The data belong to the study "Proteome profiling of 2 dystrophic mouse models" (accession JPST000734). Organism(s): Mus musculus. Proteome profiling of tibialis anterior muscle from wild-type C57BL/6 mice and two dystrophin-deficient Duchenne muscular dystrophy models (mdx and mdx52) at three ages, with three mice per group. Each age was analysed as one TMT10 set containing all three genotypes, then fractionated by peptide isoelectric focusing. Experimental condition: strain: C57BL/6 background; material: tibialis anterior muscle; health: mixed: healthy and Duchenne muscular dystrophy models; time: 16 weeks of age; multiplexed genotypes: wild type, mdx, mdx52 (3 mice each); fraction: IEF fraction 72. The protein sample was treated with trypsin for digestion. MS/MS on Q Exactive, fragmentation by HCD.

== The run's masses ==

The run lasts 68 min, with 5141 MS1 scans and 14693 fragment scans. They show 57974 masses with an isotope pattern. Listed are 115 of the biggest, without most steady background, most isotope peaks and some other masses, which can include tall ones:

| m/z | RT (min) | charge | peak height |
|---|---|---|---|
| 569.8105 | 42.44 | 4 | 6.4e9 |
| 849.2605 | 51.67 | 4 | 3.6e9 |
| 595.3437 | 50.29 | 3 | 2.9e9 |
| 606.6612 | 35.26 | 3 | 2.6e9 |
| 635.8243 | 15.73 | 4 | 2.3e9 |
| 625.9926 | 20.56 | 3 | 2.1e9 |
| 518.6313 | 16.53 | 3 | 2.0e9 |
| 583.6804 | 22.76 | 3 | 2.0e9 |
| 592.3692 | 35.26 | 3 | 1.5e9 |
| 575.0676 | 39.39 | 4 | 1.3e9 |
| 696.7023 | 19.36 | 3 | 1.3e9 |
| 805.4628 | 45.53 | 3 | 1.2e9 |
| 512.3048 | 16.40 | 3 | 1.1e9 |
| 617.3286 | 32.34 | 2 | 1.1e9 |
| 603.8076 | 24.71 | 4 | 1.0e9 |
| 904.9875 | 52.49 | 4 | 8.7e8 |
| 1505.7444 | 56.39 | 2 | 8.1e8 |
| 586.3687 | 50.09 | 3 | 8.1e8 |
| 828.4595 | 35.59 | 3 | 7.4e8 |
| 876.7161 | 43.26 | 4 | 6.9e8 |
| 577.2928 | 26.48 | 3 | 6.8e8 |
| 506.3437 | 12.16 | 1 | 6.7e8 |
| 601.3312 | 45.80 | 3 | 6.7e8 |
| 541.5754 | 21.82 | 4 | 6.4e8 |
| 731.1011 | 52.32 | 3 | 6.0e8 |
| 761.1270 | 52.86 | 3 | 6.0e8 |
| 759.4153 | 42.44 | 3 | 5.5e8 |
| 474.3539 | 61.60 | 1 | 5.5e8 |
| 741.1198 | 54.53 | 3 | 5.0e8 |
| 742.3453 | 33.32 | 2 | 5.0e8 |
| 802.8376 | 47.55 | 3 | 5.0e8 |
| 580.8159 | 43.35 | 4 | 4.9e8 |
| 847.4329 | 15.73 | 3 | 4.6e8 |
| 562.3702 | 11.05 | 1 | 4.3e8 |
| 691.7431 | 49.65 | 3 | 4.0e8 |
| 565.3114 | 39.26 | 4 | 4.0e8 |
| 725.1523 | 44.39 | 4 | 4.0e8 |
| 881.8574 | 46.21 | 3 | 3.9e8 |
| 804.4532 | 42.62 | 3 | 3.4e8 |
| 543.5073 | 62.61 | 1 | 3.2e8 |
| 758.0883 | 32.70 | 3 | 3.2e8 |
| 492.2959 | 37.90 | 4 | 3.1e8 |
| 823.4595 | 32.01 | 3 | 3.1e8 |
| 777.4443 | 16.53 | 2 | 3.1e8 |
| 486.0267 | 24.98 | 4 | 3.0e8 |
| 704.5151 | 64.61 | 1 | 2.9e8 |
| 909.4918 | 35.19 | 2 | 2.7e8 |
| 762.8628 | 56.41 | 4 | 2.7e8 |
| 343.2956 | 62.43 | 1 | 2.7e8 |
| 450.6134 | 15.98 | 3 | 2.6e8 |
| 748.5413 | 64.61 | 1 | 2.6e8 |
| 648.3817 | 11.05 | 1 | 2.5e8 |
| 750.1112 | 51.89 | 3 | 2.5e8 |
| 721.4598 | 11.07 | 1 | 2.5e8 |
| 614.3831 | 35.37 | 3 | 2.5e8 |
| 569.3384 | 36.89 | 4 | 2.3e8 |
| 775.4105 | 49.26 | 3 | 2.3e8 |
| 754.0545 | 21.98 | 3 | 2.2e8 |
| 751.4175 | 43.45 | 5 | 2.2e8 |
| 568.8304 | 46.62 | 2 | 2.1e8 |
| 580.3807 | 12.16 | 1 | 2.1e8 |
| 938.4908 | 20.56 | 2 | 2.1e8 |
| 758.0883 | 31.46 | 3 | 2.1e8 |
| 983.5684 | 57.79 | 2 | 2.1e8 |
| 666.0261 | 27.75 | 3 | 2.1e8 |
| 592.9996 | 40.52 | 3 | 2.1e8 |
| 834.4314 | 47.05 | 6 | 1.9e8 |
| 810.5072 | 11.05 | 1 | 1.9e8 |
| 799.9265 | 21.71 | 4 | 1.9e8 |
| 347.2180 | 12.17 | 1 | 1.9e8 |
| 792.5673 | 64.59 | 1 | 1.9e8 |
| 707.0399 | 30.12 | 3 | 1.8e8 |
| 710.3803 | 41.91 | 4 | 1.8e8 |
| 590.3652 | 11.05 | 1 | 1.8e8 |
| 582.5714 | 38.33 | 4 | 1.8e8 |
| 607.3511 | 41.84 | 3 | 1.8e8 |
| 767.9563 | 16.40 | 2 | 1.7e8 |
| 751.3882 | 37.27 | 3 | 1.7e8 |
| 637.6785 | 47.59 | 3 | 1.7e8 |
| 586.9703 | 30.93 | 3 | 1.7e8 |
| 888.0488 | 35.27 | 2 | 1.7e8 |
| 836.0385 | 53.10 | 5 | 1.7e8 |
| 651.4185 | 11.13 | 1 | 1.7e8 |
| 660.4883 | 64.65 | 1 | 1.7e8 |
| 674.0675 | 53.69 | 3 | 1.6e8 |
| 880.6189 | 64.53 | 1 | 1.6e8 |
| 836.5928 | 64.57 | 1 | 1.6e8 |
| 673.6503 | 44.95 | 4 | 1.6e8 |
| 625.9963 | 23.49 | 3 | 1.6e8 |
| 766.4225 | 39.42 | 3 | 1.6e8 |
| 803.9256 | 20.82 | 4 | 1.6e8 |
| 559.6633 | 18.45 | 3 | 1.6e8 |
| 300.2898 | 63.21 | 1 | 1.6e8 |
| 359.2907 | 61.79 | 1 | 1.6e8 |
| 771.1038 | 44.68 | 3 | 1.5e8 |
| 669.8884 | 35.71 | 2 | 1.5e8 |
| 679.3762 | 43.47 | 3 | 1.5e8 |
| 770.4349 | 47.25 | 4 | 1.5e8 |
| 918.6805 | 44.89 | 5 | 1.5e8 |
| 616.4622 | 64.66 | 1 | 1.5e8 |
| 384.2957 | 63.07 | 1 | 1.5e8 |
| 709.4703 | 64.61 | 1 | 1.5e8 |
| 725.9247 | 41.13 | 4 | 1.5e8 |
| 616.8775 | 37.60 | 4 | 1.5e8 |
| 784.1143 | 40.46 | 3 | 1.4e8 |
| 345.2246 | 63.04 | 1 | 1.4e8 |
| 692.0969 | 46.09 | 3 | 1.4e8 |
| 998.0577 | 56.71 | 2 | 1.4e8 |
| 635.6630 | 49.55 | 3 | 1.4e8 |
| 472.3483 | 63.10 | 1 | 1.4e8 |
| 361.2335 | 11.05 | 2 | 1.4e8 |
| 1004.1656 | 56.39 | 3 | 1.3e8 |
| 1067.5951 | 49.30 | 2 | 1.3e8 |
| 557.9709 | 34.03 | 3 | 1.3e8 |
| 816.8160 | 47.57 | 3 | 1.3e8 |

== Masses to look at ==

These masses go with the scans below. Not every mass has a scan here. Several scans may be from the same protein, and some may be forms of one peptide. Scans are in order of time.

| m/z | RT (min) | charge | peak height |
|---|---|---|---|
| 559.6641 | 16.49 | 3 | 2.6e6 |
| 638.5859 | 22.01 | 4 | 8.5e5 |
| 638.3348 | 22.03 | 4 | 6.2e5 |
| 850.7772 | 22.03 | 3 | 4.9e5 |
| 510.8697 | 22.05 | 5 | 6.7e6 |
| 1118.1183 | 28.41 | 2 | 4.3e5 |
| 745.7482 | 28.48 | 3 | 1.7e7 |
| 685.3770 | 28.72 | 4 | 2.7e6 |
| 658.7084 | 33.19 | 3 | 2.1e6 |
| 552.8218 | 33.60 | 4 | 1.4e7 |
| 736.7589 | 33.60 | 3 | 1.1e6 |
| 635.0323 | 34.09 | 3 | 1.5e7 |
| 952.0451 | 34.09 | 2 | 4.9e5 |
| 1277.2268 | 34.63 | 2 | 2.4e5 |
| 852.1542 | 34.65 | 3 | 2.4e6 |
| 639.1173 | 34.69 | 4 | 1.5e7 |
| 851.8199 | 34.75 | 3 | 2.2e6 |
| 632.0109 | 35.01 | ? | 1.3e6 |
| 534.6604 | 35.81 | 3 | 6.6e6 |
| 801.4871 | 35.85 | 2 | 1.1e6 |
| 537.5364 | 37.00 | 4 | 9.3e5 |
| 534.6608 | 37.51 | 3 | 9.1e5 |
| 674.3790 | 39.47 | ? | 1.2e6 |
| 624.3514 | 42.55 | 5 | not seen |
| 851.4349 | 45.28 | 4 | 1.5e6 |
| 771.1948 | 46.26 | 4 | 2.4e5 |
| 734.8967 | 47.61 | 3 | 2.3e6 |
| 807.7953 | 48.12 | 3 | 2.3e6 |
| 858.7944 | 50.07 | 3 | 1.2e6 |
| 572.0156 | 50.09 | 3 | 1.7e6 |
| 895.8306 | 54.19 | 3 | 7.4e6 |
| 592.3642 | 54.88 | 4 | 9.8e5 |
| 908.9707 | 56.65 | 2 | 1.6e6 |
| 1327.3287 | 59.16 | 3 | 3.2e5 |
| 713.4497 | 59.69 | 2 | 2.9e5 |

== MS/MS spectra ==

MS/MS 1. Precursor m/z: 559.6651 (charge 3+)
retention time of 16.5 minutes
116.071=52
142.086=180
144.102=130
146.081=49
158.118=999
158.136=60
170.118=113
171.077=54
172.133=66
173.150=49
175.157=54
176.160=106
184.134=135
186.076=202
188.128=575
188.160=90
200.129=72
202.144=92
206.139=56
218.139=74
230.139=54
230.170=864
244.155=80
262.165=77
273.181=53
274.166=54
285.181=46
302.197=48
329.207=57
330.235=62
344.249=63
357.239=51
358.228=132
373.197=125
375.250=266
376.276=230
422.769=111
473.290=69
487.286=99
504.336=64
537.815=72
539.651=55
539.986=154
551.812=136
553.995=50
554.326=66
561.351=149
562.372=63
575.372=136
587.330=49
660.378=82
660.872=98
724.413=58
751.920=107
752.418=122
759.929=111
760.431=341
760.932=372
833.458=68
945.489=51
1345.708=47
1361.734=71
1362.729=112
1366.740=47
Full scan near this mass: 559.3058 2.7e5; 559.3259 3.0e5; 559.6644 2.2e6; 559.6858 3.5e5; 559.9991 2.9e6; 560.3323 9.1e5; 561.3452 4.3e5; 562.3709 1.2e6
Labelled peaks:
- 376.276: y(1)
- 504.336: y(2)
- 575.372: y(3)
- 833.458: y(5)
- 660.378: y(7)++
- 358.228: b(1)
- 422.769: b(3)++
- 487.286: b(4)++
- 551.812: b(5)++
- 587.330: b(6)++
- 244.155: y(2)-NH3++
- 330.235: a(1)
- 553.995: parent-NH3+++
- 230.170: intact tag
- 554.326: parent-NH3+++ M+1
Likeliest peptide: [TMT6plex]-QK[TMT6plex]EEEAQK[TMT6plex] (0.99)

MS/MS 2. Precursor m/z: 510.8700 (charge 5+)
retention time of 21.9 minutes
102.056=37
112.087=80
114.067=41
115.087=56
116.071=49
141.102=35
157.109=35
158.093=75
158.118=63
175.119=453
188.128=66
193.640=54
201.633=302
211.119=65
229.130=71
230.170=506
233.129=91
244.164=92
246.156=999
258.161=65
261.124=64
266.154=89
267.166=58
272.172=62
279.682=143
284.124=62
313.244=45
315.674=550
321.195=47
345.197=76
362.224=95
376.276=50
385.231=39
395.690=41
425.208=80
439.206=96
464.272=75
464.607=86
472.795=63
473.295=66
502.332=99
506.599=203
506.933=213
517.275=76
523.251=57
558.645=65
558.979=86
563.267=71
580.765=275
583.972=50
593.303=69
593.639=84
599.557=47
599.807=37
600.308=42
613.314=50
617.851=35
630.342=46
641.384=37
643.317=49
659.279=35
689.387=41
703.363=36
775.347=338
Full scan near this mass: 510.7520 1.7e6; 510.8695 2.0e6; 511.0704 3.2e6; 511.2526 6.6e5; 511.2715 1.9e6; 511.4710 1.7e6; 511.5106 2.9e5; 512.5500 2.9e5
Labelled peaks:
- 175.119: y(1)
- 201.633: y(3)++
- 266.154: y(4)++
- 517.275: y(8)++
- 464.272: y(9)+++
- 558.645: y(12)+++
- 193.640: b(1)++
- 258.161: b(2)++
- 630.342: b(3)
- 315.674: b(3)++
- 395.690: b(4)++
- 439.206: b(5)++
- 523.251: b(7)++
- 580.765: b(8)++
- 506.599: b(9)+++
- 593.303: b(11)+++
- 157.109: y(1)-H2O
- 158.093: y(1)-NH3
- 385.231: y(3)-NH3
- 643.317: y(5)-NH3
- 613.314: b(3)-NH3
- 284.124: int. PAD
- 641.384: int. PADK[TMT6plex]
- 102.056: immonium E
- 112.087: immonium R-NH3
- 230.170: intact tag
- 464.607: y(9)+++ M+1
- 506.933: b(9)+++ M+1
- 558.979: y(12)+++ M+1
- 593.639: b(11)+++ M+1
Likeliest peptide: [TMT6plex]-REDC[Carbamidomethyl]SPADK[TMT6plex]PYIEEARR (0.99)

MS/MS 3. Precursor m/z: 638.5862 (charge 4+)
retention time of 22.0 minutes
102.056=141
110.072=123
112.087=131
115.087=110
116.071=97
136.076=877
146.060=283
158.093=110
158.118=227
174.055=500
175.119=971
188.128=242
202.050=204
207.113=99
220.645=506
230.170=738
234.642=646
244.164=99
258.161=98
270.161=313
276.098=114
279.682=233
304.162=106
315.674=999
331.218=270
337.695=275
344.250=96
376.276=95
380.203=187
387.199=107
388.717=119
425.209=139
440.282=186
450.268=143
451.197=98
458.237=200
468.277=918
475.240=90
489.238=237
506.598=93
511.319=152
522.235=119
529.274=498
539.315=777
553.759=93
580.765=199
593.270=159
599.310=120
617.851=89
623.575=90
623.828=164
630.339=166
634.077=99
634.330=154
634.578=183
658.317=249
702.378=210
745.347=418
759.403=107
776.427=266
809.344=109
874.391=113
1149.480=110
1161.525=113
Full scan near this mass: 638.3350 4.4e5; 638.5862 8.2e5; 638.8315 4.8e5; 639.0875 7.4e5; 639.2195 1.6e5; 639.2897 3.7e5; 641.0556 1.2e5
Labelled peaks:
- 175.119: y(1)
- 331.218: y(2)
- 258.161: b(2)++
- 630.339: b(3)
- 315.674: b(3)++
- 580.765: b(8)++
- 506.598: b(9)+++
- 158.093: y(1)-NH3
- 634.077: parent-NH3++++
- 102.056: immonium E
- 112.087: immonium R-NH3
- 136.076: immonium Y
- 230.170: intact tag
- 634.330: parent-NH3++++ M+1
- 634.578: parent-NH3++++ M+2
Likeliest peptide: [TMT6plex]-REDC[Carbamidomethyl]SPADK[TMT6plex]PYIEEARR with an M+1 precursor (0.75); alternatively anything else (0.25)

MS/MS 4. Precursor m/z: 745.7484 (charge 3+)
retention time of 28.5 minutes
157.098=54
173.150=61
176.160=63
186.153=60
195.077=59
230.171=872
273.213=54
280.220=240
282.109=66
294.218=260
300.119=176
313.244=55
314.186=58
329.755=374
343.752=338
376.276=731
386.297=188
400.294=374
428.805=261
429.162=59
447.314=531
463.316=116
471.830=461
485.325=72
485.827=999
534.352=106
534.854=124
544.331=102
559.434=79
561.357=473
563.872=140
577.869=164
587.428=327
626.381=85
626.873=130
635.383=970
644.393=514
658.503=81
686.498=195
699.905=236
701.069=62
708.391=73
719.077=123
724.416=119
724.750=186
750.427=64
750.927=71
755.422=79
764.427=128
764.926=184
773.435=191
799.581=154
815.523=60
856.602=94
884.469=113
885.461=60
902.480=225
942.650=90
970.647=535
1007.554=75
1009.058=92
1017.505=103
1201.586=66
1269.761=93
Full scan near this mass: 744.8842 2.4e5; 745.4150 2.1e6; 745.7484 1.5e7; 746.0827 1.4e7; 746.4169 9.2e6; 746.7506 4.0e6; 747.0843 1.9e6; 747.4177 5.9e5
Labelled peaks:
- 376.276: y(1)
- 447.314: y(2)
- 561.357: y(3)
- 708.391: y(4)
- 587.428: b(1)
- 294.218: b(1)++
- 686.498: b(2)
- 343.752: b(2)++
- 799.581: b(3)
- 400.294: b(3)++
- 856.602: b(4)
- 428.805: b(4)++
- 970.647: b(5)
- 485.827: b(5)++
- 534.352: b(6)++
- 577.869: b(7)++
- 1269.761: b(8)
- 635.383: b(8)++
- 699.905: b(9)++
- 764.427: b(10)++
- 544.331: y(3)-NH3
- 644.393: y(4)-CH4SO
- 773.435: y(5)-CH4SO
- 902.480: y(6)-CH4SO
- 1017.505: y(7)-CH4SO
- 1201.586: y(9)-CH4SO
- 626.381: b(8)-H2O++
- 626.873: b(8)-NH3++
- 755.422: b(10)-H2O++
- 559.434: a(1)
- 658.503: a(2)
- 942.650: a(5)
- 724.416: parent-CH4SO+++
- 282.109: int. PSN[Deamidated]-H2O
- 300.119: int. PSN[Deamidated]
- 429.162: int. PSN[Deamidated]E
- 230.171: intact tag
- 534.854: b(6)++ M+1
- 724.750: parent-CH4SO+++ M+1
- 764.926: b(10)++ M+1
Likeliest peptide: [TMT6plex]-K[TMT6plex]VLGNPSN[Deamidated]EEM[Oxidation]NAK[TMT6plex] (0.99)

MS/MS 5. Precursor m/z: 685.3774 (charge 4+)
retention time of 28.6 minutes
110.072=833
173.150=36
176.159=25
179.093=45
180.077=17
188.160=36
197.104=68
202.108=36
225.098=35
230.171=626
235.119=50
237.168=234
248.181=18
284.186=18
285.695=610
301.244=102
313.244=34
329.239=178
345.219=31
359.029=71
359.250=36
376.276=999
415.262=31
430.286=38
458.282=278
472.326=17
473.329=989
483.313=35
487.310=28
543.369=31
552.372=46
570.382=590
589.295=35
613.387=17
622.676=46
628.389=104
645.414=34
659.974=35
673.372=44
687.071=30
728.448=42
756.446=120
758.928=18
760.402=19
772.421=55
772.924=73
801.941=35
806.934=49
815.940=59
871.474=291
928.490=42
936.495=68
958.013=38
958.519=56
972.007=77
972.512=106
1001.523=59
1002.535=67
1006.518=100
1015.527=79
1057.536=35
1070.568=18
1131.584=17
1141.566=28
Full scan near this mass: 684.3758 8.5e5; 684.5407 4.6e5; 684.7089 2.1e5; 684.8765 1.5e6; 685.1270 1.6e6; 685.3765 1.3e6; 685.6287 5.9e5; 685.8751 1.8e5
Labelled peaks:
- 376.276: y(1)
- 473.329: y(2)
- 237.168: y(2)++
- 570.382: y(3)
- 285.695: y(3)++
- 622.676: y(14)+++
- 760.402: y(18)+++
- 329.239: b(1)
- 458.282: b(2)
- 628.389: b(4)
- 756.446: b(5)
- 871.474: b(6)
- 928.490: b(7)
- 1057.536: b(8)
- 772.421: b(10)++
- 815.940: b(11)++
- 936.495: b(14)++
- 972.007: b(15)++
- 1015.527: b(16)++
- 359.250: y(1)-NH3
- 552.372: y(3)-H2O
- 1131.584: y(18)-NH3++
- 806.934: b(11)-H2O++
- 1006.518: b(16)-H2O++
- 301.244: a(1)
- 430.286: a(2)
- 543.369: a(3)
- 728.448: a(5)
- 197.104: int. SH-CO
- 225.098: int. SH
- 235.119: int. HP
- 487.310: int. EK[TMT6plex]
- 673.372: int. GEEK[TMT6plex]
- 110.072: immonium H
- 230.171: intact tag
- 772.924: b(10)++ M+1
- 972.512: b(15)++ M+1
Likeliest peptide: [TMT6plex]-VELGQN[Deamidated]GEEK[TMT6plex]SPSGASHPPK[TMT6plex] with an M+2 precursor (0.80); alternatively anything else (0.20)

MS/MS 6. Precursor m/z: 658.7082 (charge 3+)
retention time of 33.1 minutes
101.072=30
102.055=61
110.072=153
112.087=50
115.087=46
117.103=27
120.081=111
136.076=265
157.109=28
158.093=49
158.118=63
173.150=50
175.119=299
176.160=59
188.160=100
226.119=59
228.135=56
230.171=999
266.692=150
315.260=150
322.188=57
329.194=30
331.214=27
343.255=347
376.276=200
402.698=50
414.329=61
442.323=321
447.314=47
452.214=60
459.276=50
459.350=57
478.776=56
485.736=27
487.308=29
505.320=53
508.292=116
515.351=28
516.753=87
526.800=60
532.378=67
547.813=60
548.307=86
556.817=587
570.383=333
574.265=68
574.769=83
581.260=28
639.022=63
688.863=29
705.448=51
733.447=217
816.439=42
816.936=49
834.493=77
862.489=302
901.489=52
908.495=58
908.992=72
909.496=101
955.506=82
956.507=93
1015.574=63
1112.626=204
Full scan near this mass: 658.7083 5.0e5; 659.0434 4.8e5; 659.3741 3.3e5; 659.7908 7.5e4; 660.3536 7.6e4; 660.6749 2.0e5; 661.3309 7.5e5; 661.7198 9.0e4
Labelled peaks:
- 175.119: y(1)
- 532.378: y(2)
- 266.692: y(2)++
- 331.214: y(3)++
- 1015.574: y(6)
- 508.292: y(6)++
- 1112.626: y(7)
- 556.817: y(7)++
- 816.439: y(11)++
- 343.255: b(1)
- 442.323: b(2)
- 570.383: b(3)
- 733.447: b(4)
- 862.489: b(5)
- 157.109: y(1)-H2O
- 158.093: y(1)-NH3
- 515.351: y(2)-NH3
- 901.489: y(5)-NH3
- 547.813: y(7)-H2O++
- 548.307: y(7)-NH3++
- 315.260: a(1)
- 414.329: a(2)
- 705.448: a(4)
- 834.493: a(5)
- 226.119: int. PQ
- 228.135: int. VQ
- 452.214: int. EPPQ
- 487.308: int. EK[TMT6plex]
- 581.260: int. PPQEE
- 101.072: immonium Q
- 102.055: immonium E
- 112.087: immonium R-NH3
- 136.076: immonium Y
- 230.171: intact tag
- 816.936: y(11)++ M+1
Likeliest peptide: [TMT6plex]-LVQYEPPQEEK[TMT6plex]R (0.99)

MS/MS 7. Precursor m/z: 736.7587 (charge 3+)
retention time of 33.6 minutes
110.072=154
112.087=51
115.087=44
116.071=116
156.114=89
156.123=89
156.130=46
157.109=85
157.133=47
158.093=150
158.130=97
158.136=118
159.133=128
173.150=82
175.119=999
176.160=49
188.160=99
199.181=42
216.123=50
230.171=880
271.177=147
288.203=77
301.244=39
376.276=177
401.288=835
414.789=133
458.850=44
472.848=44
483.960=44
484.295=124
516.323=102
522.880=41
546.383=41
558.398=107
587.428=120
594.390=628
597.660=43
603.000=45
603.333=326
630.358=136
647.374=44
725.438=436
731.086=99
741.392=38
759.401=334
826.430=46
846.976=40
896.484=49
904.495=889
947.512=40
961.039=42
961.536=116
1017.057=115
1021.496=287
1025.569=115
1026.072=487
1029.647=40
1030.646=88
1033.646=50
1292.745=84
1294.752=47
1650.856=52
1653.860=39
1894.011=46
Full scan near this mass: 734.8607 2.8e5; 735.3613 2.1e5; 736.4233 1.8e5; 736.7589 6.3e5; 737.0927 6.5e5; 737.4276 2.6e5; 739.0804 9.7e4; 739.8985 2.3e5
Labelled peaks:
- 175.119: y(1)
- 288.203: y(2)
- 401.288: y(3)
- 630.358: y(5)
- 759.401: y(6)
- 1021.496: y(8)
- 587.428: b(1)
- 472.848: b(2)++
- 594.390: b(4)++
- 725.438: b(6)++
- 846.976: b(8)++
- 904.495: b(9)++
- 961.039: b(10)++
- 157.109: y(1)-H2O
- 158.093: y(1)-NH3
- 271.177: y(2)-NH3
- 741.392: y(6)-H2O
- 731.086: parent-NH3+++
- 112.087: immonium R-NH3
- 230.171: intact tag
Likeliest peptide: [TMT6plex]-K[TMT6plex]K[TMT6plex]QDFDENDILR (0.99)

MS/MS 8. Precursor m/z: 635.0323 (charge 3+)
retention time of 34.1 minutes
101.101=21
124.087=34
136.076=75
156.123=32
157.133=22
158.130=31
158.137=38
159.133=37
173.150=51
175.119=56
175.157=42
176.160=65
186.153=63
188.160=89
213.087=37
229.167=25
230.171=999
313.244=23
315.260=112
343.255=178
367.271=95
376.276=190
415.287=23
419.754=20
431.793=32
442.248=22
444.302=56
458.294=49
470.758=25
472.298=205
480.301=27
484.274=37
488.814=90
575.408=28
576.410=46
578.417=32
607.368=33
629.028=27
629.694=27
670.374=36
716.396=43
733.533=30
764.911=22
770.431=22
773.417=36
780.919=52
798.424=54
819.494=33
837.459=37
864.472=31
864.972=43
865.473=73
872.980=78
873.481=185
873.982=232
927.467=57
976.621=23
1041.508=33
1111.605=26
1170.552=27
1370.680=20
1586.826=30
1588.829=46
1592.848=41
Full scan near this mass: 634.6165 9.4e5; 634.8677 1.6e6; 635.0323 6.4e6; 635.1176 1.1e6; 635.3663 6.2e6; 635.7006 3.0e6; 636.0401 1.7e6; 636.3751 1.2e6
Labelled peaks:
- 376.276: y(1)
- 733.533: y(2)
- 367.271: y(2)++
- 431.793: y(3)++
- 976.621: y(4)
- 488.814: y(4)++
- 716.396: y(7)++
- 780.919: y(8)++
- 343.255: b(1)
- 472.298: b(2)
- 798.424: b(4)
- 927.467: b(5)
- 1041.508: b(6)
- 1170.552: b(7)
- 480.301: y(4)-NH3++
- 315.260: a(1)
- 444.302: a(2)
- 607.368: a(3)
- 770.431: a(4)
- 629.028: parent-H2O+++
- 136.076: immonium Y
- 230.171: intact tag
Likeliest peptide: [TMT6plex]-LEYYENEK[TMT6plex]K[TMT6plex] (0.99)

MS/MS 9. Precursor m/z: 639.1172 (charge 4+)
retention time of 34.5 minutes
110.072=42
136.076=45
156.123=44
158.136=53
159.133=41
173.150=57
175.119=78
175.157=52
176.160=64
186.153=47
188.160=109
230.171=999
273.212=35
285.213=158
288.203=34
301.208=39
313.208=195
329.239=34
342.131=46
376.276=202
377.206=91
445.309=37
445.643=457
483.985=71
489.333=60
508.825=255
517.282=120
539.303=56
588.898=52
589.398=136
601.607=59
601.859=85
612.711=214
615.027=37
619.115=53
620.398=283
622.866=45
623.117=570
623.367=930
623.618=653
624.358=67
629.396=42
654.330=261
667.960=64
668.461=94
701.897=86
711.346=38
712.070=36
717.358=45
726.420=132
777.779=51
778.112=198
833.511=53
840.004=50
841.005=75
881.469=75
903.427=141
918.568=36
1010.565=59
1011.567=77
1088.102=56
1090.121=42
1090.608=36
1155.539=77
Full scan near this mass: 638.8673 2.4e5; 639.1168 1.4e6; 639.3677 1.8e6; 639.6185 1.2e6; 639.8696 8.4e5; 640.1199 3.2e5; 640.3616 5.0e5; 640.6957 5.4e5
Labelled peaks:
- 376.276: y(1)
- 620.398: y(3)
- 489.333: y(4)++
- 667.960: y(5)++
- 445.643: y(5)+++
- 483.985: y(6)+++
- 833.511: y(8)++
- 918.568: y(10)++
- 612.711: y(10)+++
- 726.420: y(13)+++
- 377.206: b(1)
- 539.303: b(3)-CH4SO
- 654.330: b(4)-CH4SO
- 1155.539: b(9)-CH4SO
- 623.117: parent-CH4SO++++
- 230.171: intact tag
- 623.367: parent-CH4SO++++ M+1
- 623.618: parent-CH4SO++++ M+2
- 668.461: y(5)++ M+1
Likeliest peptide: [TMT6plex]-M[Oxidation]PEDGLSEDK[TMT6plex]K[TMT6plex]PFK[TMT6plex] (0.99)

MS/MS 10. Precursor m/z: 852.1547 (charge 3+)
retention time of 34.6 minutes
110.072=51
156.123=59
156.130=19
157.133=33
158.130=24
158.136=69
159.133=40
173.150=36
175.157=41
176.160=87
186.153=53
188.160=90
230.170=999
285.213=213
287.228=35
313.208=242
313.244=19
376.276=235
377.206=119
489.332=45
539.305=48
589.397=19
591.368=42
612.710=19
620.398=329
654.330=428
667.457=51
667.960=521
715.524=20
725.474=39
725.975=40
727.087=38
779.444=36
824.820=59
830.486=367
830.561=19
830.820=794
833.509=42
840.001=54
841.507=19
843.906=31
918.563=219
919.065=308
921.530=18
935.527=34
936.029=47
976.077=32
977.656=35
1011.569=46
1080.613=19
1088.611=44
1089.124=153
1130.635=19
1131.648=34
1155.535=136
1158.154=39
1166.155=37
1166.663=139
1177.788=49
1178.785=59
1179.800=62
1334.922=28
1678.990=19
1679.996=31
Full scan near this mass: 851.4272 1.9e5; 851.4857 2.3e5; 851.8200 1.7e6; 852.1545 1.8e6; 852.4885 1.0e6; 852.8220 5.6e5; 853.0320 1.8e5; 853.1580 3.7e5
Labelled peaks:
- 376.276: y(1)
- 620.398: y(3)
- 977.656: y(4)
- 489.332: y(4)++
- 1334.922: y(5)
- 667.960: y(5)++
- 725.474: y(6)++
- 833.509: y(8)++
- 918.563: y(10)++
- 976.077: y(11)++
- 1089.124: y(13)++
- 377.206: b(1)
- 1080.613: y(13)-NH3++
- 539.305: b(3)-CH4SO
- 654.330: b(4)-CH4SO
- 1155.535: b(9)-CH4SO
- 830.486: parent-CH4SO+++
- 230.170: intact tag
- 725.975: y(6)++ M+1
- 830.820: parent-CH4SO+++ M+1
- 919.065: y(10)++ M+1
Likeliest peptide: [TMT6plex]-M[Oxidation]PEDGLSEDK[TMT6plex]K[TMT6plex]PFK[TMT6plex] with an M+1 precursor (0.99)

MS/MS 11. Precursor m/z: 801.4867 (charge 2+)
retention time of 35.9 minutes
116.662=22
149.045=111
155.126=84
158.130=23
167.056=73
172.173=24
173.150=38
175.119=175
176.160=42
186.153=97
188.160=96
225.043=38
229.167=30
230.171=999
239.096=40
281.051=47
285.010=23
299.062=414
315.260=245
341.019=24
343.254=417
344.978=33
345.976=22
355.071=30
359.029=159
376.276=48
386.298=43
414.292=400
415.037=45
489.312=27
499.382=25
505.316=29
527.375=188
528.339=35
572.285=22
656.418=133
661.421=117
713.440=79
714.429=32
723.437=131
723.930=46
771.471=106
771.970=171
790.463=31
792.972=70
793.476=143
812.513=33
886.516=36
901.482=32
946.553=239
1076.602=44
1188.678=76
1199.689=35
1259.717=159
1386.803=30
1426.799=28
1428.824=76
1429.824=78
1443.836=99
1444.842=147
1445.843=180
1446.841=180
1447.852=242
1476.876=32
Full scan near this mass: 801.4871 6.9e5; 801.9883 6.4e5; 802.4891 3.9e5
Labelled peaks:
- 175.119: y(1)
- 661.421: y(3)
- 790.463: y(4)
- 946.553: y(6)
- 1188.678: y(8)
- 1259.717: y(9)
- 343.254: b(1)
- 414.292: b(2)
- 527.375: b(3)
- 656.418: b(4)
- 713.440: b(5)
- 812.513: b(6)
- 714.429: b(9)++
- 315.260: a(1)
- 386.298: a(2)
- 499.382: a(3)
- 792.972: parent-NH3++
- 230.171: intact tag
Likeliest peptide: [TMT6plex]-LALEGVEK[TMT6plex]ER (0.99)

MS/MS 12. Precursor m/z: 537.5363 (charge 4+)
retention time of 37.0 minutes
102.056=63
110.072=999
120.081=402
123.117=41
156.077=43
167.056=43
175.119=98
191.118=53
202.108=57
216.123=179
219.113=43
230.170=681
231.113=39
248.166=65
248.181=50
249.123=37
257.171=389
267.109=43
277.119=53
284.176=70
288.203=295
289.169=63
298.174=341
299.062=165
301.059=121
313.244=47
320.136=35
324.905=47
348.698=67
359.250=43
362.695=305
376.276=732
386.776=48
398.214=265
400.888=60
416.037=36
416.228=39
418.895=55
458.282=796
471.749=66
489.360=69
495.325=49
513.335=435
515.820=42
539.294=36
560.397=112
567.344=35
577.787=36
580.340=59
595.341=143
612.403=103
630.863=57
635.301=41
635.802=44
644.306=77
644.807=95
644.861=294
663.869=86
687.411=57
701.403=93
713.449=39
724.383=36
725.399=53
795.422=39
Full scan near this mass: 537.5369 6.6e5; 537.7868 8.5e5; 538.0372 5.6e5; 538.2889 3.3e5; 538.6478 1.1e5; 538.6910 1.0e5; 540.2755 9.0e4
Labelled peaks:
- 376.276: y(1)
- 513.335: y(2)
- 257.171: y(2)++
- 612.403: y(3)
- 713.449: y(4)
- 458.282: b(1)
- 595.341: b(2)
- 298.174: b(2)++
- 724.383: b(3)
- 362.695: b(3)++
- 795.422: b(4)
- 398.214: b(4)++
- 471.749: b(5)++
- 644.306: b(8)++
- 359.250: y(1)-NH3
- 495.325: y(2)-H2O
- 289.169: b(2)-H2O++
- 577.787: b(7)-H2O++
- 635.301: b(8)-H2O++
- 567.344: a(2)
- 191.118: int. AF-CO
- 219.113: int. AF
- 231.113: int. FT-H2O
- 249.123: int. FT
- 267.109: int. HE
- 277.119: int. FE
- 102.056: immonium E
- 110.072: immonium H
- 120.081: immonium F
- 230.170: intact tag
- 635.802: b(8)-H2O++ M+1
- 644.807: b(8)++ M+1
Likeliest peptide: [TMT6plex]-K[Succinyl]HEAFETDFTVHK[TMT6plex] (0.90)

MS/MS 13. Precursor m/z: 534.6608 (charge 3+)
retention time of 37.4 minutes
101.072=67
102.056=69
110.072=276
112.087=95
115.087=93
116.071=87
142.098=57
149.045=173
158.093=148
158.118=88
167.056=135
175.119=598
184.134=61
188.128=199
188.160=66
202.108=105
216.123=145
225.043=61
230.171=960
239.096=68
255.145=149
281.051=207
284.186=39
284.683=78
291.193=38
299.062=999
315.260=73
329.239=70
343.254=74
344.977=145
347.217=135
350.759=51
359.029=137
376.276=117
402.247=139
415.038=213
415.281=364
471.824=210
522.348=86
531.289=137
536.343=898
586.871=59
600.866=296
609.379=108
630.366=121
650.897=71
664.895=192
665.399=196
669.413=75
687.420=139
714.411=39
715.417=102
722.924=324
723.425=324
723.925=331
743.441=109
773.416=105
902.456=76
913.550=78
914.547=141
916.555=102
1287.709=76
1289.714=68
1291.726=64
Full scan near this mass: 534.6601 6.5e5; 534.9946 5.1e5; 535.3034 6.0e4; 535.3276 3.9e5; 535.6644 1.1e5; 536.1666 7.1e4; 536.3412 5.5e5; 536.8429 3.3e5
Labelled peaks:
- 175.119: y(1)
- 402.247: y(3)
- 531.289: y(4)
- 773.416: y(6)
- 902.456: y(7)
- 630.366: y(8)++
- 343.254: b(1)
- 350.759: b(2)++
- 415.281: b(3)++
- 471.824: b(4)++
- 536.343: b(5)++
- 600.866: b(6)++
- 664.895: b(7)++
- 158.093: y(1)-NH3
- 315.260: a(1)
- 101.072: immonium Q
- 102.056: immonium E
- 112.087: immonium R-NH3
- 230.171: intact tag
- 665.399: b(7)++ M+1
Likeliest peptide: [TMT6plex]-LK[TMT6plex]ELEEQVR (0.99)

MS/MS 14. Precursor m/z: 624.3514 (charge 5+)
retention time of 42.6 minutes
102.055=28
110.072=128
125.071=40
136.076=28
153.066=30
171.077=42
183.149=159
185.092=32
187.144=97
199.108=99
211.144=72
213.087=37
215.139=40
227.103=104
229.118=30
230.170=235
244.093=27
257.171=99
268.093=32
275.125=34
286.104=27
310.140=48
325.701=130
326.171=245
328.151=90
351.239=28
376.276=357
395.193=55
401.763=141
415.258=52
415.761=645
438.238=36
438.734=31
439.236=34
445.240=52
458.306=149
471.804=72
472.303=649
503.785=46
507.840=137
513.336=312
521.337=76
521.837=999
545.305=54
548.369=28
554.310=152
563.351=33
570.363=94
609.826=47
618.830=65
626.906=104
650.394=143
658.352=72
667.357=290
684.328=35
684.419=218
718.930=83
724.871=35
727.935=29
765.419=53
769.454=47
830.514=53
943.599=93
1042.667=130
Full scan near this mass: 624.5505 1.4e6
Labelled peaks:
- 376.276: y(1)
- 513.336: y(2)
- 257.171: y(2)++
- 650.394: y(3)
- 325.701: y(3)++
- 765.419: y(4)
- 503.785: y(6)++
- 554.310: y(7)++
- 618.830: y(8)++
- 667.357: y(9)++
- 445.240: y(9)+++
- 724.871: y(10)++
- 351.239: b(2)++
- 830.514: b(3)
- 415.761: b(3)++
- 943.599: b(4)
- 472.303: b(4)++
- 1042.667: b(5)
- 521.837: b(5)++
- 570.363: b(6)++
- 626.906: b(7)++
- 684.419: b(8)++
- 727.935: b(9)++
- 438.238: y(5)-H2O++
- 438.734: y(5)-NH3++
- 545.305: y(7)-H2O++
- 609.826: y(8)-H2O++
- 658.352: y(9)-H2O++
- 718.930: b(9)-H2O++
- 769.454: b(10)-H2O++
- 183.149: int. PI-CO
- 185.092: int. DP-CO
- 187.144: int. TL-CO
- 199.108: int. PE-CO
- 211.144: int. PI
- 213.087: int. DP
- 215.139: int. TL
- 227.103: int. PE
- 229.118: int. ID
- 244.093: int. NE
- 275.125: int. HH
- 310.140: int. PET-H2O
- 326.171: int. PID
- 328.151: int. PET
- 102.055: immonium E
- 110.072: immonium H
- 230.170: intact tag
- 439.236: y(5)-NH3++ M+1
Likeliest peptide: [TMT6plex]-K[TMT6plex]NEIVPIDSTLDPETLQDHHK[TMT6plex] with an M+1 precursor (0.99)

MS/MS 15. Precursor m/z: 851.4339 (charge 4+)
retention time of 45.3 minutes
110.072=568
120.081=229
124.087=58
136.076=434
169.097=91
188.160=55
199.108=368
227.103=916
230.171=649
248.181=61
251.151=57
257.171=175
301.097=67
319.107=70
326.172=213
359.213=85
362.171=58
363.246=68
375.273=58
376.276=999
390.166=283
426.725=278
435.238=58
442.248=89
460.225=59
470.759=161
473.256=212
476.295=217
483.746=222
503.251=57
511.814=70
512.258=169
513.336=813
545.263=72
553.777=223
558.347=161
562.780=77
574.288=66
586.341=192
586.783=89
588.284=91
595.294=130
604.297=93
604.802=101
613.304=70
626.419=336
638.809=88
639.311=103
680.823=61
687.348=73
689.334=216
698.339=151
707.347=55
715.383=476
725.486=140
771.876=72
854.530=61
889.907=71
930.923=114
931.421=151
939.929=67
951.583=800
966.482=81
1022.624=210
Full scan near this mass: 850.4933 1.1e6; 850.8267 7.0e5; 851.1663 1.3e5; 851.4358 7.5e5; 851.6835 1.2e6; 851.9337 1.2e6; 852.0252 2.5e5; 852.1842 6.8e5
Labelled peaks:
- 376.276: y(1)
- 513.336: y(2)
- 257.171: y(2)++
- 626.419: y(3)
- 725.486: y(4)
- 363.246: y(4)++
- 854.530: y(5)
- 951.583: y(6)
- 476.295: y(6)++
- 1022.624: y(7)
- 511.814: y(7)++
- 359.213: b(1)
- 473.256: b(2)
- 586.341: b(3)
- 715.383: b(4)
- 426.725: b(5)++
- 966.482: b(6)
- 483.746: b(6)++
- 512.258: b(7)++
- 562.780: b(8)++
- 613.304: b(9)++
- 707.347: b(11)++
- 939.929: b(15)++
- 503.251: b(7)-H2O++
- 553.777: b(8)-H2O++
- 604.297: b(9)-H2O++
- 698.339: b(11)-H2O++
- 771.876: b(12)-H2O++
- 930.923: b(15)-H2O++
- 931.421: b(15)-NH3++
- 558.347: a(3)
- 169.097: int. AP
- 199.108: int. TP
- 227.103: int. PE
- 251.151: int. LH
- 301.097: int. C[Carbamidomethyl]GT-H2O
- 319.107: int. C[Carbamidomethyl]GT
- 326.172: int. PEV
- 390.166: int. PEY
- 574.288: int. PEYLA
- 110.072: immonium H
- 120.081: immonium F
- 136.076: immonium Y
- 230.171: intact tag
- 604.802: b(9)-H2O++ M+1
Likeliest peptide: [TMT6plex]-ENIEHNGTTSTFC[Carbamidomethyl]GTPEYLAPEVLHK[TMT6plex] (0.99)

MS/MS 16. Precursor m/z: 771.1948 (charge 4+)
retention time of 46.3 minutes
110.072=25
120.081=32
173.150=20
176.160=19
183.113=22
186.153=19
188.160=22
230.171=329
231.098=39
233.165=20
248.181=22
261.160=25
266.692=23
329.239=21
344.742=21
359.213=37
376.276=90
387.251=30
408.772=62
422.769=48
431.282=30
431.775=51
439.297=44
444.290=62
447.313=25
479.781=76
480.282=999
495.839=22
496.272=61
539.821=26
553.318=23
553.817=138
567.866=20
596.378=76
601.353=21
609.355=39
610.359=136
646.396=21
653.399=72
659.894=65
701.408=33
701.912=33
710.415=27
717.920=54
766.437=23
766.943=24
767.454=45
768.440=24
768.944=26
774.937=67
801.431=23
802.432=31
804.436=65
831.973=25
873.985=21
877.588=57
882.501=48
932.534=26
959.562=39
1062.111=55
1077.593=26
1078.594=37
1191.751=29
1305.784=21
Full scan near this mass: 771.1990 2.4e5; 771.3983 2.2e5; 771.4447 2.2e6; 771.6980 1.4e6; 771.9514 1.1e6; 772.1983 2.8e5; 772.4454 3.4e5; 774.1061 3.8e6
Labelled peaks:
- 376.276: y(1)
- 877.588: y(4)
- 439.297: y(4)++
- 495.839: y(5)++
- 567.866: y(7)++
- 1191.751: y(8)
- 596.378: y(8)++
- 1305.784: y(9)
- 653.399: y(9)++
- 717.920: y(10)++
- 767.454: y(11)++
- 831.973: y(12)++
- 882.501: y(13)++
- 1062.111: y(16)++
- 359.213: b(1)
- 387.251: b(3)++
- 422.769: b(4)++
- 959.562: b(5)
- 480.282: b(5)++
- 553.817: b(6)++
- 610.359: b(7)++
- 659.894: b(8)++
- 710.415: b(9)++
- 774.937: b(10)++
- 873.985: y(13)-NH3++
- 601.353: b(7)-H2O++
- 701.408: b(9)-H2O++
- 766.943: parent-NH3++++
- 231.098: int. TE
- 233.165: int. FL-CO
- 261.160: int. FL
- 120.081: immonium F
- 230.171: intact tag
- 701.912: b(9)-H2O++ M+1
Likeliest peptide: [TMT6plex]-EK[TMT6plex]GADFLVTEVENGGSLGSK[TMT6plex]K[TMT6plex] (0.99)

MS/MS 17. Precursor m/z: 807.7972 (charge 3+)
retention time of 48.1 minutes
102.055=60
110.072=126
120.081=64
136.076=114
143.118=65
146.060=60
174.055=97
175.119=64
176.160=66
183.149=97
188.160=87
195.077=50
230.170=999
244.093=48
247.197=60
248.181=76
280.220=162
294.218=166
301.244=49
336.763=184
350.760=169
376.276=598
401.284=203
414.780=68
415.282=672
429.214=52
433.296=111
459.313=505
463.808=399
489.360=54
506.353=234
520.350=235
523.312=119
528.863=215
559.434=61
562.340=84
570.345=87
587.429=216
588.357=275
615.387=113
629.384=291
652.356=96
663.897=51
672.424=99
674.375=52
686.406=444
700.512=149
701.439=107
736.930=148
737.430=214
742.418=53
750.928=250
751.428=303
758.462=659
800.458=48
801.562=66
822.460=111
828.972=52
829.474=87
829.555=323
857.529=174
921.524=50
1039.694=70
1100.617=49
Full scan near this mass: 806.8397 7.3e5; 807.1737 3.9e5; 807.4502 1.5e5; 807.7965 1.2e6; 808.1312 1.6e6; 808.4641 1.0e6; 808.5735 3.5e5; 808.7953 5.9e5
Labelled peaks:
- 376.276: y(1)
- 523.312: y(2)
- 652.356: y(3)
- 822.460: y(5)
- 921.524: y(6)
- 587.429: b(1)
- 294.218: b(1)++
- 700.512: b(2)
- 350.760: b(2)++
- 829.555: b(3)
- 415.282: b(3)++
- 463.808: b(4)++
- 1039.694: b(5)
- 520.350: b(5)++
- 629.384: b(6)++
- 686.406: b(7)++
- 750.928: b(8)++
- 800.458: b(9)++
- 828.972: b(10)++
- 459.313: y(2)-CH4SO
- 588.357: y(3)-CH4SO
- 701.439: y(4)-CH4SO
- 758.462: y(5)-CH4SO
- 857.529: y(6)-CH4SO
- 1100.617: y(8)-CH4SO
- 742.418: b(8)-NH3++
- 559.434: a(1)
- 801.562: a(3)
- 244.093: int. NE
- 429.214: int. PIW[Dioxidation]
- 102.055: immonium E
- 230.170: intact tag
- 751.428: b(8)++ M+1
- 829.474: b(10)++ M+1
Likeliest peptide: [TMT6plex]-K[TMT6plex]LEPIW[Dioxidation]NEVGLEM[Oxidation]K[TMT6plex] (0.90)

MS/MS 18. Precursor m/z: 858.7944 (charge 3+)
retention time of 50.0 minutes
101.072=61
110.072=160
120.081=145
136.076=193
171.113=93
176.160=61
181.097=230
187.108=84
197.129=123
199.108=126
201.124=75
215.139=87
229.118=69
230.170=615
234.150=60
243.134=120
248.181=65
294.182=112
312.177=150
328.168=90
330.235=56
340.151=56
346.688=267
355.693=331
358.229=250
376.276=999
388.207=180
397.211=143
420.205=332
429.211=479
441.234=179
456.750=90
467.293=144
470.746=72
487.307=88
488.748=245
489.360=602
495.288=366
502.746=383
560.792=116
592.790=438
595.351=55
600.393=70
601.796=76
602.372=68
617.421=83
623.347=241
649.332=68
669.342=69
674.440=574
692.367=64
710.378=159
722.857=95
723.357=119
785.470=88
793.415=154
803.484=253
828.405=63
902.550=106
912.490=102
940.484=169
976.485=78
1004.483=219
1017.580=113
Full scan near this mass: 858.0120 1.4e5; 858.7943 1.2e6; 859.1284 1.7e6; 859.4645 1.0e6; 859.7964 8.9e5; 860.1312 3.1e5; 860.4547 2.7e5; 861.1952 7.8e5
Labelled peaks:
- 376.276: y(1)
- 489.360: y(2)
- 617.421: y(3)
- 674.440: y(4)
- 803.484: y(5)
- 902.550: y(6)
- 1017.580: y(7)
- 358.229: b(1)
- 495.288: b(2)
- 623.347: b(3)
- 312.177: b(3)++
- 710.378: b(4)
- 355.693: b(4)++
- 429.211: b(5)++
- 1004.483: b(6)
- 502.746: b(6)++
- 601.796: b(8)++
- 722.857: b(10)++
- 600.393: y(3)-NH3
- 785.470: y(5)-H2O
- 692.367: b(4)-H2O
- 346.688: b(4)-H2O++
- 793.415: b(5)-CH4SO
- 420.205: b(5)-H2O++
- 940.484: b(6)-CH4SO
- 592.790: b(8)-H2O++
- 649.332: b(9)-H2O++
- 828.405: b(12)-NH3++
- 330.235: a(1)
- 467.293: a(2)
- 595.351: a(3)
- 976.485: a(6)
- 171.113: int. PT-CO
- 181.097: int. PT-H2O
- 197.129: int. TL-H2O
- 199.108: int. PT
- 201.124: int. ID-CO
- 215.139: int. TL
- 229.118: int. ID
- 243.134: int. LE
- 441.234: int. PTLE
- 669.342: int. PTLEID
- 101.072: immonium Q
- 110.072: immonium H
- 120.081: immonium F
- 230.170: intact tag
- 723.357: b(10)++ M+1
Likeliest peptide: [TMT6plex]-QHQSM[Oxidation]FPTLEIDVEGQLK[TMT6plex] (0.99)

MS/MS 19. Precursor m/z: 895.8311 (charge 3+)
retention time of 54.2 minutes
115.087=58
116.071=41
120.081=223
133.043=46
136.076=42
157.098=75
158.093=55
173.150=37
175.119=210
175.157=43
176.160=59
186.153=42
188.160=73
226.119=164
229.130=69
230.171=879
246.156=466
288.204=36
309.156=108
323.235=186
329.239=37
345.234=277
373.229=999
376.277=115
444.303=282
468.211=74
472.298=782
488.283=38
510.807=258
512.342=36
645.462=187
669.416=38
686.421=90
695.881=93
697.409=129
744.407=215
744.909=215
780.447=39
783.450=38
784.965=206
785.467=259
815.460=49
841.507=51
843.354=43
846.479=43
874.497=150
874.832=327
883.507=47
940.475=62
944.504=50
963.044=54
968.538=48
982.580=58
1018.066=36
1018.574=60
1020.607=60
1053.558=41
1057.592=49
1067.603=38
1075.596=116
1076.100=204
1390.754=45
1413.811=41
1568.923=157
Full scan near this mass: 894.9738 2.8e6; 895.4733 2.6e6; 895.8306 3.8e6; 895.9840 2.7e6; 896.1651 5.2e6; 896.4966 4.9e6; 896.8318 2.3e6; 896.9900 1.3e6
Labelled peaks:
- 175.119: y(1)
- 246.156: y(2)
- 488.283: y(4)
- 686.421: y(6)
- 815.460: y(7)
- 944.504: y(8)
- 1057.592: y(9)
- 1568.923: y(12)
- 784.965: y(12)++
- 841.507: y(13)++
- 373.229: b(1)
- 472.298: b(2)
- 697.409: b(4)
- 158.093: y(1)-NH3
- 229.130: y(2)-NH3
- 780.447: b(5)-CH4SO
- 940.475: b(6)-CH4SO
- 1053.558: b(7)-CH4SO
- 345.234: a(1)
- 444.303: a(2)
- 669.416: a(4)
- 874.497: parent-CH4SO+++
- 226.119: int. PQ
- 512.342: int. PGK[TMT6plex]
- 883.507: int. PGK[TMT6plex]IEE
- 133.043: immonium C(cam)
- 230.171: intact tag
- 785.467: y(12)++ M+1
- 874.832: parent-CH4SO+++ M+1
Likeliest peptide: [TMT6plex]-E[Methyl]VPQM[Oxidation]C[Carbamidomethyl]IPGK[TMT6plex]IEEVVLEAR (0.90)

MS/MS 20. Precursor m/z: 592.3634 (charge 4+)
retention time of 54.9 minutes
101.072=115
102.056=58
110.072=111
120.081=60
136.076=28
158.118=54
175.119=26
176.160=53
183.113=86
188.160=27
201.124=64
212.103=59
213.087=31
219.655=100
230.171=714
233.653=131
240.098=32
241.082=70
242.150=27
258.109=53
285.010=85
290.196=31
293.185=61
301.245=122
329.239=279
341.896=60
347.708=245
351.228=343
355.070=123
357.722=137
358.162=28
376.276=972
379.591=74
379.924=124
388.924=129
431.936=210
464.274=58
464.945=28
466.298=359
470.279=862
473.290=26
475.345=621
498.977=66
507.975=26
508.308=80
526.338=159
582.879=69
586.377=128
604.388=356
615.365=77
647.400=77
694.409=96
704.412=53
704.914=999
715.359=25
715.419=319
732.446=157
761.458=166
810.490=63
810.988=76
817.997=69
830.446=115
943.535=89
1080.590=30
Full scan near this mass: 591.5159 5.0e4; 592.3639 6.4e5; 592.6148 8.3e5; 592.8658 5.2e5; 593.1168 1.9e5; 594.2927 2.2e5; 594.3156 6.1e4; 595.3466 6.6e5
Labelled peaks:
- 376.276: y(1)
- 475.345: y(2)
- 604.388: y(3)
- 732.446: y(4)
- 329.239: b(1)
- 466.298: b(2)
- 233.653: b(2)++
- 290.196: b(3)++
- 694.409: b(4)
- 347.708: b(4)++
- 526.338: b(5)++
- 351.228: b(5)+++
- 582.879: b(6)++
- 388.924: b(6)+++
- 647.400: b(7)++
- 431.936: b(7)+++
- 704.914: b(8)++
- 470.279: b(8)+++
- 761.458: b(9)++
- 507.975: b(9)+++
- 817.997: b(10)++
- 586.377: y(3)-H2O
- 715.419: y(4)-NH3
- 357.722: y(4)-H2O++
- 301.245: a(1)
- 240.098: int. QE-H2O
- 242.150: int. LQ
- 258.109: int. QE
- 358.162: int. LED
- 473.290: int. DK[TMT6plex]
- 101.072: immonium Q
- 102.056: immonium E
- 110.072: immonium H
- 230.171: intact tag
Likeliest peptide: [TMT6plex]-VHIDK[TMT6plex]LEDILQEVK[TMT6plex] (0.99)

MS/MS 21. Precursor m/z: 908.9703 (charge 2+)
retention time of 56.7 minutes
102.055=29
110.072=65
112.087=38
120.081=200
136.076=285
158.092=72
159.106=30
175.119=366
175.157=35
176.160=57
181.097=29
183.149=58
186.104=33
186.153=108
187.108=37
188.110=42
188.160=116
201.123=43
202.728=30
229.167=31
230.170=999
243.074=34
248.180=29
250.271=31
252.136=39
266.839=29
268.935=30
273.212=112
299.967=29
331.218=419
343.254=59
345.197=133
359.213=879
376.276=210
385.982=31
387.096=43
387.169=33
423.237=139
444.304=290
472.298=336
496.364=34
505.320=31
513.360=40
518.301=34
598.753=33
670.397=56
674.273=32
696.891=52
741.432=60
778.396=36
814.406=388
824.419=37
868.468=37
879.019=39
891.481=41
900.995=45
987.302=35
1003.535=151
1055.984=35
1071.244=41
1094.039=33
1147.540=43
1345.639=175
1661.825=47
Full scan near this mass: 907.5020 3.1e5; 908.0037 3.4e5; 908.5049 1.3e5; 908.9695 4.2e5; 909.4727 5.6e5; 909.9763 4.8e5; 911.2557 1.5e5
Labelled peaks:
- 175.119: y(1)
- 423.237: y(3)
- 814.406: y(6)
- 1147.540: y(9)
- 1345.639: y(11)
- 359.213: b(1)
- 472.298: b(2)
- 670.397: b(4)
- 741.432: b(5)
- 1003.535: b(7)
- 158.092: y(1)-NH3
- 331.218: a(1)
- 444.304: a(2)
- 102.055: immonium E
- 112.087: immonium R-NH3
- 120.081: immonium F
- 136.076: immonium Y
- 230.170: intact tag
Likeliest peptide: [TMT6plex]-ELPTAFDYVEFTR (0.99)

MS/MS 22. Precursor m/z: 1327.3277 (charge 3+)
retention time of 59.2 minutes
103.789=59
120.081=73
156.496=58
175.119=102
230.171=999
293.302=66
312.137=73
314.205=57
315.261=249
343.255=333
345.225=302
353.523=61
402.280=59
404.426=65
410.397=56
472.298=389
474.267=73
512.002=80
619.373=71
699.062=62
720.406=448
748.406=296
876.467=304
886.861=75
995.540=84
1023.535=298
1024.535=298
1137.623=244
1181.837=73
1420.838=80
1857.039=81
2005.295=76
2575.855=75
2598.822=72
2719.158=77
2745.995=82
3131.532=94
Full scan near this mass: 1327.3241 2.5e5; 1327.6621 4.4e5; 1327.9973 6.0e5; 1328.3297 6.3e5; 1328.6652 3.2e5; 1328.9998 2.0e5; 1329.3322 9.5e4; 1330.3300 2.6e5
Labelled peaks:
- 175.119: y(1)
- 345.225: y(3)
- 474.267: y(4)
- 720.406: y(6)
- 343.255: b(1)
- 472.298: b(2)
- 748.406: b(4)
- 876.467: b(5)
- 1023.535: b(6)
- 315.261: a(1)
- 995.540: a(6)
- 120.081: immonium F
- 230.171: intact tag
- 1024.535: b(6) M+1
Likeliest peptide: [TMT6plex]-IEFEQFLPM[Oxidation]MQAISNNK[TMT6plex]DQGGYEDFVEGLR (0.50); alternatively [TMT6plex]-IEFEQFLPMM[Oxidation]QAISNNK[TMT6plex]DQGGYEDFVEGLR (0.40)

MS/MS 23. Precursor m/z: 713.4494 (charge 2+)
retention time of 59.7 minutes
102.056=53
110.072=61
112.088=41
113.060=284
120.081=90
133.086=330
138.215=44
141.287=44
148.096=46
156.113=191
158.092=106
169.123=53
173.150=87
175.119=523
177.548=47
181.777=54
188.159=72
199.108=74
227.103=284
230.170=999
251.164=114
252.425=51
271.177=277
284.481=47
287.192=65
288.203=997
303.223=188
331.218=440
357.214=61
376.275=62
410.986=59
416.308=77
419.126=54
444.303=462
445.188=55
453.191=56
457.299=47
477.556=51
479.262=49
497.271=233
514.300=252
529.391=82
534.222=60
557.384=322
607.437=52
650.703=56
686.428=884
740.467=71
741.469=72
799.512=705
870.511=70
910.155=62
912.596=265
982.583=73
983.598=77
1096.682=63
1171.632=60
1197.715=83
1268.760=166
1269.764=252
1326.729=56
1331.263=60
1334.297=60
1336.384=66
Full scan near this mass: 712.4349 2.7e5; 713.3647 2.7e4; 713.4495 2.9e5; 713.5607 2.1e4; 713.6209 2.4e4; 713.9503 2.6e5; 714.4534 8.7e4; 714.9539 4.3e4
Labelled peaks:
- 175.119: y(1)
- 288.203: y(2)
- 514.300: y(4)
- 740.467: y(6)
- 331.218: b(1)
- 444.303: b(2)
- 557.384: b(3)
- 686.428: b(4)
- 799.512: b(5)
- 912.596: b(6)
- 158.092: y(1)-NH3
- 271.177: y(2)-NH3
- 497.271: y(4)-NH3
- 303.223: a(1)
- 416.308: a(2)
- 529.391: a(3)
- 199.108: int. PE-CO
- 227.103: int. PE
- 102.056: immonium E
- 112.088: immonium R-NH3
- 230.170: intact tag
Likeliest peptide: [TMT6plex]-TLLELIPELR (0.99)

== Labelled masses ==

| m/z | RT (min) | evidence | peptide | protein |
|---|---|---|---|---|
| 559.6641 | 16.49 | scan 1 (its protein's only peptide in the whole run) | [TMT6plex]-QK[TMT6plex]EEEAQK[TMT6plex] | Fam107b (rests on one peptide) |
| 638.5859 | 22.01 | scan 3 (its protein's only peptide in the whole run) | [TMT6plex]-REDC[Carbamidomethyl]SPADK[TMT6plex]PYIEEARR with an M+1 precursor (uncertain) | Cmbl, if the peptide is right (rests on one peptide) |
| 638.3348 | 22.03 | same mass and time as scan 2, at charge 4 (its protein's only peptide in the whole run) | [TMT6plex]-REDC[Carbamidomethyl]SPADK[TMT6plex]PYIEEARR | Cmbl (rests on one peptide) |
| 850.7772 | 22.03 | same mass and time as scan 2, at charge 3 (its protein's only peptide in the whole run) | [TMT6plex]-REDC[Carbamidomethyl]SPADK[TMT6plex]PYIEEARR | Cmbl (rests on one peptide) |
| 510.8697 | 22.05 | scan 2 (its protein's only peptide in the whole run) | [TMT6plex]-REDC[Carbamidomethyl]SPADK[TMT6plex]PYIEEARR | Cmbl (rests on one peptide) |
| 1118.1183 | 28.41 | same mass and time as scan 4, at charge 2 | [TMT6plex]-K[TMT6plex]VLGNPSN[Deamidated]EEM[Oxidation]NAK[TMT6plex] | Myl1 |
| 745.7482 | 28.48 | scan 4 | [TMT6plex]-K[TMT6plex]VLGNPSN[Deamidated]EEM[Oxidation]NAK[TMT6plex] | Myl1 |
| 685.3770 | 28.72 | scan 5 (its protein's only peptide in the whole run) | [TMT6plex]-VELGQN[Deamidated]GEEK[TMT6plex]SPSGASHPPK[TMT6plex] with an M+2 precursor (uncertain) | Rcsd1, if the peptide is right (rests on one peptide) |
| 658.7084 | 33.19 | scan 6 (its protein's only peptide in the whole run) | [TMT6plex]-LVQYEPPQEEK[TMT6plex]R | Mycbp (rests on one peptide) |
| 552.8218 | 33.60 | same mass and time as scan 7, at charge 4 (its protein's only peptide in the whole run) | [TMT6plex]-K[TMT6plex]K[TMT6plex]QDFDENDILR | Eif5b (rests on one peptide) |
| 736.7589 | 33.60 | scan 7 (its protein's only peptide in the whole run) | [TMT6plex]-K[TMT6plex]K[TMT6plex]QDFDENDILR | Eif5b (rests on one peptide) |
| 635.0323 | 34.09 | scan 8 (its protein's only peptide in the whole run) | [TMT6plex]-LEYYENEK[TMT6plex]K[TMT6plex] | Irs1 (rests on one peptide) |
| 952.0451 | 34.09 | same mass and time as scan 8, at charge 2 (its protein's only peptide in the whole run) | [TMT6plex]-LEYYENEK[TMT6plex]K[TMT6plex] | Irs1 (rests on one peptide) |
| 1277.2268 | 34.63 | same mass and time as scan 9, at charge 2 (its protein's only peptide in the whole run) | [TMT6plex]-M[Oxidation]PEDGLSEDK[TMT6plex]K[TMT6plex]PFK[TMT6plex] | Cald1 (rests on one peptide) |
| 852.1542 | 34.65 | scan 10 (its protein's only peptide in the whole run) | [TMT6plex]-M[Oxidation]PEDGLSEDK[TMT6plex]K[TMT6plex]PFK[TMT6plex] with an M+1 precursor | Cald1 (rests on one peptide) |
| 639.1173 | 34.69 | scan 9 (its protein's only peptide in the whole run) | [TMT6plex]-M[Oxidation]PEDGLSEDK[TMT6plex]K[TMT6plex]PFK[TMT6plex] | Cald1 (rests on one peptide) |
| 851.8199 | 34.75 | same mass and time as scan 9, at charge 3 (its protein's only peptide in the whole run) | [TMT6plex]-M[Oxidation]PEDGLSEDK[TMT6plex]K[TMT6plex]PFK[TMT6plex] | Cald1 (rests on one peptide) |
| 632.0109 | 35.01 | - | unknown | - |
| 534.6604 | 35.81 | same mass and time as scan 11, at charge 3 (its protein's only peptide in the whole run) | [TMT6plex]-LALEGVEK[TMT6plex]ER | Mapre2 (rests on one peptide) |
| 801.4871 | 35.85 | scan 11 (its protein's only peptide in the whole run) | [TMT6plex]-LALEGVEK[TMT6plex]ER | Mapre2 (rests on one peptide) |
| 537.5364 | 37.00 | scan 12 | [TMT6plex]-K[Succinyl]HEAFETDFTVHK[TMT6plex] | Sptan1 |
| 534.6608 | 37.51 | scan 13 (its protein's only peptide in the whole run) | [TMT6plex]-LK[TMT6plex]ELEEQVR | Kank1 (rests on one peptide) |
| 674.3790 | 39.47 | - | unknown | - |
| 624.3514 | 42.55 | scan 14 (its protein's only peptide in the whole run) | [TMT6plex]-K[TMT6plex]NEIVPIDSTLDPETLQDHHK[TMT6plex] with an M+1 precursor | Syne1 (rests on one peptide) |
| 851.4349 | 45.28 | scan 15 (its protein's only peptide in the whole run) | [TMT6plex]-ENIEHNGTTSTFC[Carbamidomethyl]GTPEYLAPEVLHK[TMT6plex] | Sgk1 (rests on one peptide) |
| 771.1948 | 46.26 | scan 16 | [TMT6plex]-EK[TMT6plex]GADFLVTEVENGGSLGSK[TMT6plex]K[TMT6plex] | Pkm |
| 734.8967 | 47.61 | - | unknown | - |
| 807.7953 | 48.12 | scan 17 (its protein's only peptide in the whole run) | [TMT6plex]-K[TMT6plex]LEPIW[Dioxidation]NEVGLEM[Oxidation]K[TMT6plex] | Tmx3 (rests on one peptide) |
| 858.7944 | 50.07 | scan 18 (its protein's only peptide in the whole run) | [TMT6plex]-QHQSM[Oxidation]FPTLEIDVEGQLK[TMT6plex] | Adss1 (rests on one peptide) |
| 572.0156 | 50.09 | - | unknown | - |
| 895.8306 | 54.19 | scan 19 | [TMT6plex]-E[Methyl]VPQM[Oxidation]C[Carbamidomethyl]IPGK[TMT6plex]IEEVVLEAR | Agl |
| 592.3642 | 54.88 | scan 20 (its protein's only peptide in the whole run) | [TMT6plex]-VHIDK[TMT6plex]LEDILQEVK[TMT6plex] | Kif1b (rests on one peptide) |
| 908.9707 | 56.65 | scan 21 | [TMT6plex]-ELPTAFDYVEFTR | Sptan1 |
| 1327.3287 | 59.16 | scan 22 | [TMT6plex]-IEFEQFLPM[Oxidation]MQAISNNK[TMT6plex]DQGGYEDFVEGLR (site uncertain) | Myl1 |
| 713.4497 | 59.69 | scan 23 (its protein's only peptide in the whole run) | [TMT6plex]-TLLELIPELR | Lrpprc (rests on one peptide) |

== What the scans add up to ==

- Scans 4 and 22: 2 peptides of Myosin light chain 1/3, skeletal muscle isoform (Myl1, P05977). These scans cover residues 87-100 and 102-131 of its 188 residues.
- Scans 12 and 21: 2 peptides of Spectrin alpha chain, non-erythrocytic 1 (Sptan1, P16546). These scans cover residues 1911-1923 and 2455-2467 of its 2472 residues.